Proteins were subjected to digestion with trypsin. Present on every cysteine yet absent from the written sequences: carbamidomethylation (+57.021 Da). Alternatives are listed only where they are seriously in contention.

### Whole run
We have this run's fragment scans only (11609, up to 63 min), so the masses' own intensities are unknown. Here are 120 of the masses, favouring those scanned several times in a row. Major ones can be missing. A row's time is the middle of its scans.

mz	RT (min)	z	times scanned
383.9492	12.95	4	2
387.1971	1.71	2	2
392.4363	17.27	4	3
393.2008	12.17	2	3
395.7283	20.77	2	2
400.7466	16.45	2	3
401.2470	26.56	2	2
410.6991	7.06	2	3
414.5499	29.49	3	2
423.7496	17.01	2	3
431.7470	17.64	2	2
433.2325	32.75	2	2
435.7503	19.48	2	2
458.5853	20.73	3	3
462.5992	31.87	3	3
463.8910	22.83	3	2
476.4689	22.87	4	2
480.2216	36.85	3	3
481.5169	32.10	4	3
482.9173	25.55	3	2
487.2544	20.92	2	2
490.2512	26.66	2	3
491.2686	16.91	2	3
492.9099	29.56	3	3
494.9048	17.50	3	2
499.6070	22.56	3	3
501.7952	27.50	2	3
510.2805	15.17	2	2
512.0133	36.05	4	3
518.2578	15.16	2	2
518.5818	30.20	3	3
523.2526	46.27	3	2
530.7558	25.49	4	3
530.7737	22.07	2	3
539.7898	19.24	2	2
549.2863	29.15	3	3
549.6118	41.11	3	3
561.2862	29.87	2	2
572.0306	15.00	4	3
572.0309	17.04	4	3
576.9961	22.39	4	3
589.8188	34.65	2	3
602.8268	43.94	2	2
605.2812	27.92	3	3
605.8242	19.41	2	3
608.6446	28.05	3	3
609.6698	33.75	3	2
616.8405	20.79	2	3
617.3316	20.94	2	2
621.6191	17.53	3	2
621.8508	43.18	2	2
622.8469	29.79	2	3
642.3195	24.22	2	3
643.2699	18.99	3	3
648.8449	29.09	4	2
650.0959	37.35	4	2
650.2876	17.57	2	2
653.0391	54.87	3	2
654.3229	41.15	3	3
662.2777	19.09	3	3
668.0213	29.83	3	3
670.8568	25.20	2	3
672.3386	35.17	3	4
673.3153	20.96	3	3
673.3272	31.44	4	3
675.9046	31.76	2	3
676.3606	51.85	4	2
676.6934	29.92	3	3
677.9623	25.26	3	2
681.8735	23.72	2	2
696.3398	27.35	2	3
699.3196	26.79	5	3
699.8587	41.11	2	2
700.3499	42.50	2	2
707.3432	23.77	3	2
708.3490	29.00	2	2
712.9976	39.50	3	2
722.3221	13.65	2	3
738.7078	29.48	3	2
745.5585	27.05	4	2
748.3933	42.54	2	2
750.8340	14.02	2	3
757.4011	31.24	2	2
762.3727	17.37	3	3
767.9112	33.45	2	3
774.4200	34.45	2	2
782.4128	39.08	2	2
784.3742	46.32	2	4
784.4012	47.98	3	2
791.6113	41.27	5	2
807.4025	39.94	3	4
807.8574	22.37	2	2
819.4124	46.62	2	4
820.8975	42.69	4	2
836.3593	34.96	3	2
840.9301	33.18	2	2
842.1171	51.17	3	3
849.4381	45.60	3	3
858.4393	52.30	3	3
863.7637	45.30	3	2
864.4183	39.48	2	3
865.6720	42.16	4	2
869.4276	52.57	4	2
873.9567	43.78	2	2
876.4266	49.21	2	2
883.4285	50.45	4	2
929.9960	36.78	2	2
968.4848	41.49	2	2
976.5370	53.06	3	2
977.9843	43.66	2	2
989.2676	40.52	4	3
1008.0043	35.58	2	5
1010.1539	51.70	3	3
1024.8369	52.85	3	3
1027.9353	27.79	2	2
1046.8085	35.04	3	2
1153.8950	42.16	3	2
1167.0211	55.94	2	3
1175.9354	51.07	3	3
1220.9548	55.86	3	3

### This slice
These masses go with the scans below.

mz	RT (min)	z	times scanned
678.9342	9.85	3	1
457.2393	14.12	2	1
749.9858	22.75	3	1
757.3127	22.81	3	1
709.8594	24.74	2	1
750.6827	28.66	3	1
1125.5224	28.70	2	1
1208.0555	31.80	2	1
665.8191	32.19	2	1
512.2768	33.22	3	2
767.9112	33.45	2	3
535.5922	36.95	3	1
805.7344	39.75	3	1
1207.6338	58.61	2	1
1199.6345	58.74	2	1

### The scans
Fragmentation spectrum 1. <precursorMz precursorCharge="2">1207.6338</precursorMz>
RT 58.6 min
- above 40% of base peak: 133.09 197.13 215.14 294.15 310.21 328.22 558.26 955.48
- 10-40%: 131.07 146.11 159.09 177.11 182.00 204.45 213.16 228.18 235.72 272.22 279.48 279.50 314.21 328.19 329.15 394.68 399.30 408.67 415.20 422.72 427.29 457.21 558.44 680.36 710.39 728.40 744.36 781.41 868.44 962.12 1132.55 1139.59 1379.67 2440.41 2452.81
Peak identities: y2 +M[+15.9949]K (294.15), y3 +Y (457.21), y4 +T (558.26), y6 +SV (744.36), y10 (1132.55), b2 +IT (215.14), b3 +L (328.22), b4 +V (427.29), y6-CH4SO (680.36), y7-CH4SO (781.41), y8-CH4SO (868.44), y9-CH4SO (955.48), y11-CH4SO (1139.59), b2-H2O (197.13), b3-H2O (310.21), a4 (399.30), TLV internal (314.21), VLD internal (328.19), QEA internal (329.15), LDW internal (415.20), immonium W (159.09)
Sequence: ITLVLDWLQEALSSTSVTYM[+15.9949]K
How sure: 0.90

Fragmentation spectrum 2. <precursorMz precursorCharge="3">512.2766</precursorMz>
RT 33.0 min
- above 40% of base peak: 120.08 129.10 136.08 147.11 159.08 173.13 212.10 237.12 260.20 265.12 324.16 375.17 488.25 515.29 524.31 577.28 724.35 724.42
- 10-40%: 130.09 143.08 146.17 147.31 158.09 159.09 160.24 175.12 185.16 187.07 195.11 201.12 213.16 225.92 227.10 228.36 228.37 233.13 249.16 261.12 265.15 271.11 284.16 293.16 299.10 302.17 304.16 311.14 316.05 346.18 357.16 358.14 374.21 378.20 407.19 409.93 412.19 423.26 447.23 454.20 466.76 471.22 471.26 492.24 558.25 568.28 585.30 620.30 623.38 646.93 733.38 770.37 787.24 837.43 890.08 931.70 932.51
Peak identities: y1 +K (147.11), y2 +L (260.20), y3 +Y (423.26), y4 +T (524.31), y5 +V (623.38), b2 +NP (212.10), b3 +Y (375.17), b4 +L (488.25), b5 +P (585.30), y1-H2O (129.10), y1-NH3 (130.09), y8-H2O (932.51), y8-H2O++ (466.76), y9-H2O++ (515.29), b3-H2O (357.16), b3-NH3 (358.14), b4-NH3 (471.22), b5-NH3 (568.28), TVT-H2O internal (284.16), TVT internal (302.17), PPE internal (324.16), PYL internal (374.21), TYL internal (378.20), PYLP internal (471.26), immonium Y (136.08)
Sequence: NPYLPPETVTYLK
How sure: 0.99

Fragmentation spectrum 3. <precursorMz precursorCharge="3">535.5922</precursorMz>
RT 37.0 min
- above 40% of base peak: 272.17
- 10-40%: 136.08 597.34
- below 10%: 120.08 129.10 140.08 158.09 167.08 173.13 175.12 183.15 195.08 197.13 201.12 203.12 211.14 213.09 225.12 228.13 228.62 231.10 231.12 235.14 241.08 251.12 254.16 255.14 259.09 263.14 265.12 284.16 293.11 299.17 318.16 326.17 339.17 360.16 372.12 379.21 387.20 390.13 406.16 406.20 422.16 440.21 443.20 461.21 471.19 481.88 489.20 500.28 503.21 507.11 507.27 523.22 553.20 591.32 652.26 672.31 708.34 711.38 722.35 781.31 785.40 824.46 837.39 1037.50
Peak identities: y1 +R (175.12), y2 +P (272.17), y3 +D (387.20), y4 +L (500.28), y5 +P (597.34), y5++ (299.17), y6 +N (711.38), y7 +L (824.46), b2 +EE (259.09), b3 +M (390.13), b4 +V (489.20), b5 +Y (652.26), b6 +E (781.31), y1-NH3 (158.09), y2-H2O (254.16), y2-NH3 (255.14), b2-H2O (241.08), b3-H2O (372.12), b4-H2O (471.19), a2 (231.10), a4 (461.21), PL-CO internal (183.15), MV-CO internal (203.12), PL internal (211.14), DP internal (213.09), LN internal (228.13), MV internal (231.12), VY-CO internal (235.14), VY internal (263.14), YE-CO internal (265.12), YE internal (293.11), PLD internal (326.17), EMV internal (360.16), YEL internal (406.20), NPLD internal (440.21), EMVY internal (523.22), immonium Y (136.08)
Sequence: EEMVYELNPLDPR
How sure: 0.99
Likely interfering peptide: MRPATDILTVTVENSQGFR/4 at m/z 534.53, with y3 (379.21), y4 (507.27), b6 (672.31), y6 (708.34), b7 (785.40), y9 (1037.50)

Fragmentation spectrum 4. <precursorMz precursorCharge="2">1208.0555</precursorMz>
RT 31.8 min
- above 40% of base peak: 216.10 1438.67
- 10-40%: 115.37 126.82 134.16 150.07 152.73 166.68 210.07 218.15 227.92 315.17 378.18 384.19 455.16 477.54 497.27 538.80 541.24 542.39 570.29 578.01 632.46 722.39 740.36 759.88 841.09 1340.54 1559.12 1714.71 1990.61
Peak identities: y2 +AK (218.15), y3 +C (378.18), y4 +Y (541.24), y11 (1340.54), y15 (1714.71), b2 +SQ (216.10), b3 +V (315.17), b14 (1438.67), b4-H2O (384.19), b5-H2O (497.27)
Sequence: SQVSLSVSSVTPEDTATYYCAK with a sodium ion in place of a proton (+21.982 Da) (unlocalised)
How sure: 0.40

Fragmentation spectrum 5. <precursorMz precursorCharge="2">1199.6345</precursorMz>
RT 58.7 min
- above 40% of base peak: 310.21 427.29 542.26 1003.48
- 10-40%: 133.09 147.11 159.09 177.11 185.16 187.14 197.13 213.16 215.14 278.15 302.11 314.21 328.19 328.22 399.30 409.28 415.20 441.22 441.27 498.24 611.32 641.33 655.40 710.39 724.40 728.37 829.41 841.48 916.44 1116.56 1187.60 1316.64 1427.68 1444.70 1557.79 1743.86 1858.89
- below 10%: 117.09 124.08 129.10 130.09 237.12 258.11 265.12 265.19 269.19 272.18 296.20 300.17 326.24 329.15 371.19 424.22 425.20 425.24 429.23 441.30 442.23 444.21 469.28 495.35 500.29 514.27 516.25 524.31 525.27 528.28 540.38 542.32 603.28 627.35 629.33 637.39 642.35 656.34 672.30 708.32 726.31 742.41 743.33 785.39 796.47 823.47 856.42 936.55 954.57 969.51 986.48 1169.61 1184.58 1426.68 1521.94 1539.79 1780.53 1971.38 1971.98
Compared with scan 1, this peptide measures about 16.00 Da lighter. The peaks in common include scan 1's b2, b3 and b4. Shifted by that mass: that scan's y2 to 278.15, y3 to 441.22, y4 to 542.26, y6 to 728.37, y10 to 1116.56.
Peak identities: y1 +K (147.11), y2 +M (278.15), y3 +Y (441.22), y4 +T (542.26), y5 +V (641.33), y6 +S (728.37), y7 +T (829.41), y8 +S (916.44), y9 +S (1003.48), y10 +L (1116.56), y11 +A (1187.60), y12 +E (1316.64), y13 +Q (1444.70), y14 +L (1557.79), y15 +W (1743.86), y16 +D (1858.89), y17 +L (1971.98), y17++ (986.48), b2 +IT (215.14), b3 +L (328.22), b4 +V (427.29), b5 +L (540.38), b6 +D (655.40), b7 +W (841.48), b8 +L (954.57), y1-H2O (129.10), y1-NH3 (130.09), y13-H2O (1426.68), y13-NH3 (1427.68), b2-H2O (197.13), b3-H2O (310.21), b4-H2O (409.28), b6-H2O (637.39), b7-H2O (823.47), b8-H2O (936.55), a2 (187.14), a4 (399.30), LV-CO internal (185.16), LV internal (213.16), TY-CO internal (237.12), QE internal (258.11), TY internal (265.12), WL-CO internal (272.18), TLV-H2O internal (296.20), WL internal (300.17), DW internal (302.11), TLV internal (314.21), LVL internal (326.24), VLD internal (328.19), QEA internal (329.15), LQE internal (371.19), LDW internal (415.20), LVLD internal (441.27), LQEA internal (442.23), VLDW internal (514.27), LDWL internal (528.28), immonium W (159.09)
Sequence: ITLVLDWLQEALSSTSVTYMK
How sure: 0.99

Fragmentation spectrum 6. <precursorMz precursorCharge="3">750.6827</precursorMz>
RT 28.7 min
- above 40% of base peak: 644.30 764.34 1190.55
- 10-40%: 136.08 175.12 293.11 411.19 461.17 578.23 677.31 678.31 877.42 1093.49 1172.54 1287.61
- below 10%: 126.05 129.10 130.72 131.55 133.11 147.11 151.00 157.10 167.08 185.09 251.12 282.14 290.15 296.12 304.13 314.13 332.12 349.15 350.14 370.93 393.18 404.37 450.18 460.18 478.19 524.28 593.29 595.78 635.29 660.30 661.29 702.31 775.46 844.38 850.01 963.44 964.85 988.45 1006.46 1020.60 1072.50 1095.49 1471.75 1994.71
Peak identities: y1 +R (175.12), y2 +D (290.15), y3 +C (450.18), y4 +Q (578.23), y5 +V (677.31), y6 +S (764.34), y7 +L (877.42), y8 +E (1006.46), y9 +S (1093.49), y10 +P (1190.55), y10++ (595.78), y11 +P (1287.61), y11++ (644.30), b3 +QGY (349.15), b4 +E (478.19), b6 +LS (678.31), b9 +PST (963.44), y8-H2O (988.45), y10-H2O (1172.54), y11-H2O++ (635.29), b3-NH3 (332.12), b4-H2O (460.18), b4-NH3 (461.17), b6-H2O (660.30), b8-H2O (844.38), SP-CO internal (157.10), SP-H2O internal (167.08), SP internal (185.09), PPS internal (282.14), YE internal (293.11), PSE-H2O internal (296.12), PSE internal (314.13), GYE internal (350.14), PPSE internal (411.19), immonium Y (136.08)
Sequence: QGYELSPSTPPSELSVQCDR
How sure: 0.99

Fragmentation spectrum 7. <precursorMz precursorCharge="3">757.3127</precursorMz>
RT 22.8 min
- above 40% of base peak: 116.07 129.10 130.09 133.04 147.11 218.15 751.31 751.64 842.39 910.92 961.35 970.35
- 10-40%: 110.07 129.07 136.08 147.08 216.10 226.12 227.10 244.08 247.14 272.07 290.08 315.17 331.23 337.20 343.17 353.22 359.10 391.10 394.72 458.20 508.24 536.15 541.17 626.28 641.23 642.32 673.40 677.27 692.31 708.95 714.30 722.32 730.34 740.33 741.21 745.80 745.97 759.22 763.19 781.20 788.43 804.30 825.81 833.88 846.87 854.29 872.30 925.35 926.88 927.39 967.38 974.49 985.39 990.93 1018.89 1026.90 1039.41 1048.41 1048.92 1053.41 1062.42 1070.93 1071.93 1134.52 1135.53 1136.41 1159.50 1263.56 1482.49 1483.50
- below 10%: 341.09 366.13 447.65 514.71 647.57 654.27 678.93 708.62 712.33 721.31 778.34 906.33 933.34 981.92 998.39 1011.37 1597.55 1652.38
Peak identities: y1 +K (147.11), y2 +A (218.15), y3 +L (331.23), y6 +RAD (673.40), y6++ (337.20), y7 +D (788.43), y7++ (394.72), y9 +AD (974.49), y10 +C (1134.52), y11 +E (1263.56), y15++ (842.39), y16++ +H (910.92), y17++ +C (990.93), y18+++ +C (714.30), b2 +EC (290.08), b6 (781.20), b6++ (391.10), b7++ +L (447.65), b9 +LE (1136.41), b12 +CAD (1482.49), b16++ (970.35), b17++ +L (1026.90), b18++ +A (1062.42), y1-H2O (129.10), y1-NH3 (130.09), y15-NH3++ (833.88), y17-H2O++ (981.92), b2-H2O (272.07), b6-H2O (763.19), b16-H2O++ (961.35), b18-H2O++ (1053.41), parent-H2O+++ (751.31), parent-NH3+++ (751.64), DRA internal (343.17), ADDR internal (458.20), immonium H (110.07), immonium C(cam) (133.04), b12 iso1 (1483.50)
Sequence: ECCHGDLLECADDRADLAK with a sodium ion in place of a proton (+21.982 Da); the site is not settled
How sure: 0.90

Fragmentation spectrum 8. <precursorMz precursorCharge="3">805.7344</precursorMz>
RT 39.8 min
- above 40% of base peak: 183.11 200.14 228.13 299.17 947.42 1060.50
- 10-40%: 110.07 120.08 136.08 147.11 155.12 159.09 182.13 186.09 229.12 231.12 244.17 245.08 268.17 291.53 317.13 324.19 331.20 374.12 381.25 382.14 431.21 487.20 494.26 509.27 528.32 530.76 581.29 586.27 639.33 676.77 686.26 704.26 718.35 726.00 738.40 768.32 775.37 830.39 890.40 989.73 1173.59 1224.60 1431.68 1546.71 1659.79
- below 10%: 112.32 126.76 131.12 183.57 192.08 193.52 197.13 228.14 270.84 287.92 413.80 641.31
Peak identities: y1 +K (147.11), y2 +P (244.17), y3 +S (331.20), y4 +Y (494.26), y5 +S (581.29), y6 +H (718.35), y7 +G (775.37), y8 +D (890.40), y9 +G (947.42), y10 +L (1060.50), y10++ (530.76), y11 +L (1173.59), y13 +EE (1431.68), y14 +D (1546.71), y15 +I (1659.79), y15++ (830.39), b2 +QV (228.13), b3-NH3 (324.19), b5-NH3 (509.27), b6-H2O (639.33), b7-H2O (738.40), b11-H2O (1224.60), a2 (200.14), GQ internal (186.09), ID internal (229.12), MV internal (231.12), DE internal (245.08), LGQ internal (299.17), GQM internal (317.13), DEE internal (374.12), IDEE internal (487.20), immonium H (110.07), immonium Y (136.08)
Sequence: QVLGQMVIDEELLGDGHSYSPK
How sure: 0.99

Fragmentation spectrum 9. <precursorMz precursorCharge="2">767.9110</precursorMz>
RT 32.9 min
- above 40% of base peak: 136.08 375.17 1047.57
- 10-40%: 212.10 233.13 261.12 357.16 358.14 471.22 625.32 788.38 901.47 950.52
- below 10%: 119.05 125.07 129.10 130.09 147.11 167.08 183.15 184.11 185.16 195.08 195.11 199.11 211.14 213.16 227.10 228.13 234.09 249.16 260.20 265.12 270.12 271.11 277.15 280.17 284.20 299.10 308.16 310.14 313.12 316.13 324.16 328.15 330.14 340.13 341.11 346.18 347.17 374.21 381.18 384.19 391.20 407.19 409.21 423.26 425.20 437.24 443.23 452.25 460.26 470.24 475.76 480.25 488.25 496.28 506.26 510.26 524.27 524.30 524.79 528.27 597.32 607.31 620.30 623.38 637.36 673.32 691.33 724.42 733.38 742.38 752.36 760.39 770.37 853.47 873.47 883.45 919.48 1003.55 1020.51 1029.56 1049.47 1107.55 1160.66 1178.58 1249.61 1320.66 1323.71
The same neutral mass as scan 2, in a different charge state and at about the same time. The peaks in common include that scan's b2, b3, b4, y1, y2, y3, y4 and y5.
Peak identities: y1 +K (147.11), y2 +L (260.20), y3 +Y (423.26), y4 +T (524.30), y5 +V (623.38), y6 +T (724.42), y7 +E (853.47), y8 +P (950.52), y8++ (475.76), y9 +P (1047.57), y10 +L (1160.66), y11 +Y (1323.71), b2 +NP (212.10), b3 +Y (375.17), b4 +L (488.25), y1-H2O (129.10), y1-NH3 (130.09), y9-H2O (1029.56), b2-NH3 (195.08), b3-H2O (357.16), b3-NH3 (358.14), b4-H2O (470.24), b4-NH3 (471.22), a2 (184.11), a3 (347.17), a4 (460.26), LP-CO internal (183.15), PP internal (195.11), PE-CO internal (199.11), LP internal (211.14), PE internal (227.10), PY-CO internal (233.13), YL-CO internal (249.16), PY internal (261.12), TY internal (265.12), YL internal (277.15), PET-H2O internal (310.14), PPE internal (324.16), PET internal (328.15), PYL internal (374.21), PPET internal (425.20), LPPE internal (437.24), PPETV internal (524.27), PETVT internal (528.27), PPETVT internal (625.32), PETVTY internal (691.33), immonium Y (136.08)
Sequence: NPYLPPETVTYLK
How sure: 0.99
Likely interfering peptide: LVAAASTWLQETSR/2 at m/z 766.91, with b2 (213.16), b3 (284.20), y5 (620.30), y6 (733.38), y8 (1020.51), y9 (1107.55), y10 (1178.58), y11 (1249.61), y12 (1320.66)

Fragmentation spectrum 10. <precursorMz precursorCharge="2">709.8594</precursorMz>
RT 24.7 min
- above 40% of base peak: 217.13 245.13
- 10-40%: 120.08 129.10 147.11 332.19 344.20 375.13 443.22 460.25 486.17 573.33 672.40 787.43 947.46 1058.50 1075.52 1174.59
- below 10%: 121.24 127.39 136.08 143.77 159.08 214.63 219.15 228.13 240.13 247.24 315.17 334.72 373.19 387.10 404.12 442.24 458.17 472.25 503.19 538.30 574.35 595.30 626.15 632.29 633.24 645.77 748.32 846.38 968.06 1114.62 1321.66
Peak identities: y1 +K (147.11), y3 +GQ (332.19), y4 +Q (460.25), y5 +L (573.33), y6 +V (672.40), y7 +D (787.43), y8 +C (947.46), y9 +Q (1075.52), y10 +V (1174.59), y11 +F (1321.66), b2 +PF (245.13), b3 +V (344.20), b4 +Q (472.25), b5 +C (632.29), b7 +DV (846.38), y1-H2O (129.10), y3-NH3 (315.17), y4-H2O (442.24), y4-NH3 (443.22), y9-NH3 (1058.50), a2 (217.13), VQ internal (228.13), CDV internal (375.13), QCD internal (404.12), VQCD internal (503.19), immonium F (120.08)
Sequence: PFVQCDVLQGQK
How sure: 0.99

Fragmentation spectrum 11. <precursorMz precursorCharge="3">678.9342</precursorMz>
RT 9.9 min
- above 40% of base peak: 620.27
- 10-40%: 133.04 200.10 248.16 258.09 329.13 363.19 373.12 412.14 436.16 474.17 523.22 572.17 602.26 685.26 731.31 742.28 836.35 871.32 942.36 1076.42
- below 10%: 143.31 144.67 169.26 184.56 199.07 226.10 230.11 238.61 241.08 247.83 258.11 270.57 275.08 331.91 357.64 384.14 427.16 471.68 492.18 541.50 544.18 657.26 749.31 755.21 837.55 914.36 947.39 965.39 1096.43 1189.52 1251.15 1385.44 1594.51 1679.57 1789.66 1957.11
Peak identities: y2 +TK (248.16), y3 +D (363.19), y4 +C (523.22), y5 +P (620.27), y6 +E (749.31), y7 +S (836.35), y8 +E (965.39), b3 +CGG (275.08), b4 +H (412.14), b5 +C (572.17), b6 +I (685.26), b7 +G (742.28), b8 +E (871.32), b8++ (436.16), b9 +A (942.36), b9++ (471.68), y5-H2O (602.26), y6-H2O (731.31), y8-H2O (947.39), y9-NH3 (1076.42), b8-H2O++ (427.16), a1 (133.04), a4 (384.14), a5 (544.18), a6 (657.26), a9 (914.36), AQ internal (200.10), QE-CO internal (230.11), PC internal (258.09), QE internal (258.11), PCD internal (373.12), SEPC internal (474.17)
Sequence: CGGHCIGEAQESEPCDTK
How sure: 0.99

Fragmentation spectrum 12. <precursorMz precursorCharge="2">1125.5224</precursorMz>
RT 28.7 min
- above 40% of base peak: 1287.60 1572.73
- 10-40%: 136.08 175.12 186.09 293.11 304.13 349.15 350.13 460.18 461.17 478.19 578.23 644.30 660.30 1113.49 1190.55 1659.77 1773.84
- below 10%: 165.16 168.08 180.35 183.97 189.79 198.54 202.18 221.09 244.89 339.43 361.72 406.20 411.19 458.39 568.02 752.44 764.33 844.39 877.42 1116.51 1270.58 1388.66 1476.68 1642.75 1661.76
Same neutral mass as scan 6, in a different charge state and at about the same time. Shared peaks include that scan's b4, y1, y4, y6, y7, y10, y11 and y11++.
Peak identities: y1 +R (175.12), y4 +QCD (578.23), y6 +SV (764.33), y7 +L (877.42), y10 +PSE (1190.55), y11 +P (1287.60), y11++ (644.30), y12 +T (1388.66), y14 +PS (1572.73), y15 +S (1659.77), b2 +QG (186.09), b3 +Y (349.15), b4 +E (478.19), y11-NH3 (1270.58), y15-NH3 (1642.75), b2-H2O (168.08), b4-H2O (460.18), b4-NH3 (461.17), b6-H2O (660.30), b8-H2O (844.39), parent-H2O++ (1116.51), GY internal (221.09), YE internal (293.11), GYE internal (350.13), YEL internal (406.20), PPSE internal (411.19), immonium Y (136.08)
Sequence: QGYELSPSTPPSELSVQCDR
How sure: 0.99

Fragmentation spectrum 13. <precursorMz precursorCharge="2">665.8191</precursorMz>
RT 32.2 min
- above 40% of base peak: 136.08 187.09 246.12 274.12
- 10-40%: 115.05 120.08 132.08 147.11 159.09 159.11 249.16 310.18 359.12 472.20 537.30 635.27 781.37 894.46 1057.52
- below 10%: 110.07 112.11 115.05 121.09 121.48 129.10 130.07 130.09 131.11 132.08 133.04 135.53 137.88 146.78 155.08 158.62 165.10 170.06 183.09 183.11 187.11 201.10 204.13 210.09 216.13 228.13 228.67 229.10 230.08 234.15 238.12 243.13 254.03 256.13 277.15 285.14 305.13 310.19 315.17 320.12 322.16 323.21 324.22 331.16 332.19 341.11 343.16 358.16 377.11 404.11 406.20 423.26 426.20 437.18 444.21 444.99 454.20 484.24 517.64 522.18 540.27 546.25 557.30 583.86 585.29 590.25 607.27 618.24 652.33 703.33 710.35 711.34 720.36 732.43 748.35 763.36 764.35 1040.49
Peak identities: y1 +K (147.11), y2 +Y (310.18), y3 +I (423.26), y4 +N (537.30), y5 +D (652.33), y6 +E (781.37), y7 +I (894.46), y8 +Y (1057.52), b2 +SW (274.12), b3 +Y (437.18), y1-H2O (129.10), y1-NH3 (130.09), y6-H2O (763.36), y8-NH3 (1040.49), a2 (246.12), NI internal (228.13), DN internal (230.08), IE internal (243.13), YI-CO internal (249.16), YI internal (277.15), EDN-H2O internal (341.11), DNI internal (343.16), IED internal (358.16), EDN internal (359.12), YIE internal (406.20), IEDN internal (472.20), immonium Y (136.08), immonium W (159.09)
Sequence: SWYIEDNIYK
How sure: 0.99

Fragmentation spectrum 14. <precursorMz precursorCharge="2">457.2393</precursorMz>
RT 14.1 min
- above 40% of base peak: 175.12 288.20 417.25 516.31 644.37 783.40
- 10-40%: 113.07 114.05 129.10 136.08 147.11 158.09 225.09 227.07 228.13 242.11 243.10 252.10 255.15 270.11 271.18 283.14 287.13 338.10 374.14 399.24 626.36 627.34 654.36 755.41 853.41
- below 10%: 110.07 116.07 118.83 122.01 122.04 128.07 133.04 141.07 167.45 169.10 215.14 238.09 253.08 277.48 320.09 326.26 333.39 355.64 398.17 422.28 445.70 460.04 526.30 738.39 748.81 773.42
Peak identities: y1 +R (175.12), y2 +I (288.20), y3 +E (417.25), y4 +V (516.31), y5 +Q (644.37), y6 +E (773.42), b1 +[+26.0157]-N (141.07), b2 +E (270.11), b3 +Q (398.17), y1-NH3 (158.09), y2-NH3 (271.18), y3-H2O (399.24), y5-H2O (626.36), y5-NH3 (627.34), y6-H2O (755.41), b2-H2O (252.10), b2-NH3 (253.08), a1 (113.07), a2 (242.11), QV internal (228.13)
Sequence: [+26.0157]-NEQVEIR
How sure: 0.90

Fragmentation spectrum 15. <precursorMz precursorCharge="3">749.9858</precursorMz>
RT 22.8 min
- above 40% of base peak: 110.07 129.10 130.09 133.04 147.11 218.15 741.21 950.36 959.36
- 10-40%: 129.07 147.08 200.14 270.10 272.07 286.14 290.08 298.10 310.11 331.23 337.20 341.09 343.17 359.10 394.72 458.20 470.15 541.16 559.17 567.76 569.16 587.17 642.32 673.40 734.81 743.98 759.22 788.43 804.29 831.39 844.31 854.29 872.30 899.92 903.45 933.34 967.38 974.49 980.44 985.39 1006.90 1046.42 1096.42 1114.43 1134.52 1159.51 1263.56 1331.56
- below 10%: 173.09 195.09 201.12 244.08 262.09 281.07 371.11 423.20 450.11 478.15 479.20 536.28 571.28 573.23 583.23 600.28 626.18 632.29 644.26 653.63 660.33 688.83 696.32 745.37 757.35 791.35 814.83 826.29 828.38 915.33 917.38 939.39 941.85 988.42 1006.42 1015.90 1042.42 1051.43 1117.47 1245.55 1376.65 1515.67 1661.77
Compared with scan 7, this peptide measures about 21.98 Da lighter. Recurring here: scan 7's y3, y6, y6++, y7, y7++, y9, y10 and y11. Shifted by that mass, divided by the ion's charge: scan 7's b6 to 759.22, b9 to 1114.43, b16++ to 959.36, b17++ to 1015.90, b18++ to 1051.43.
Peak identities: y1 +K (147.11), y2 +A (218.15), y3 +L (331.23), y6 +RAD (673.40), y6++ (337.20), y7 +D (788.43), y7++ (394.72), y8 +D (903.45), y9 +A (974.49), y10 +C (1134.52), y10++ (567.76), y11 +E (1263.56), y11++ (632.29), y12 +L (1376.65), y12++ (688.83), y13++ +L (745.37), y15 +GD (1661.77), y15++ (831.39), y16++ +H (899.92), y16+++ (600.28), y17+++ +C (653.63), b2 +EC (290.08), b3 +C (450.11), b4 +H (587.17), b6 +GD (759.22), b7 +L (872.30), b8 +L (985.39), b9 +E (1114.43), b16++ (959.36), b17++ +L (1015.90), b18++ +A (1051.43), y1-H2O (129.10), y1-NH3 (130.09), y2-H2O (200.14), y2-NH3 (201.12), y11-H2O (1245.55), b2-H2O (272.07), b4-H2O (569.16), b5-H2O (626.18), b6-H2O (741.21), b6-H2O++ (371.11), b7-H2O (854.29), b8-H2O (967.38), b9-H2O (1096.42), b16-H2O++ (950.36), b17-H2O++ (1006.90), b18-H2O++ (1042.42), a2 (262.09), a4 (559.17), a7 (844.31), parent-H2O+++ (743.98), HG internal (195.09), CH-CO internal (270.10), GDL internal (286.14), CH internal (298.10), HGD internal (310.11), DRA internal (343.17), HGDL internal (423.20), ADDR internal (458.20), CHGD internal (470.15), immonium H (110.07), immonium C(cam) (133.04)
Sequence: ECCHGDLLECADDRADLAK
How sure: 0.99

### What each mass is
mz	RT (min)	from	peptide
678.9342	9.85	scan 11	CGGHCIGEAQESEPCDTK
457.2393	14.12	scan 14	[+26.0157]-NEQVEIR
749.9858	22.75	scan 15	ECCHGDLLECADDRADLAK
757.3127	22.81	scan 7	ECCHGDLLECADDRADLAK, carrying a sodium ion in place of a proton (+21.982 Da) at an undetermined site
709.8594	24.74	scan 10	PFVQCDVLQGQK
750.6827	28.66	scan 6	QGYELSPSTPPSELSVQCDR
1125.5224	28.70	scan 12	QGYELSPSTPPSELSVQCDR
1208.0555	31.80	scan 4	SQVSLSVSSVTPEDTATYYCAK plus a sodium ion in place of a proton (+21.982 Da), site not determined (only a guess)
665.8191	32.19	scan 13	SWYIEDNIYK
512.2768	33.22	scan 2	NPYLPPETVTYLK
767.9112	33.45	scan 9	NPYLPPETVTYLK
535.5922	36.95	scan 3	EEMVYELNPLDPR
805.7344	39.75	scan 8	QVLGQMVIDEELLGDGHSYSPK
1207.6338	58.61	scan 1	ITLVLDWLQEALSSTSVTYM[+15.9949]K
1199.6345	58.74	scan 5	ITLVLDWLQEALSSTSVTYMK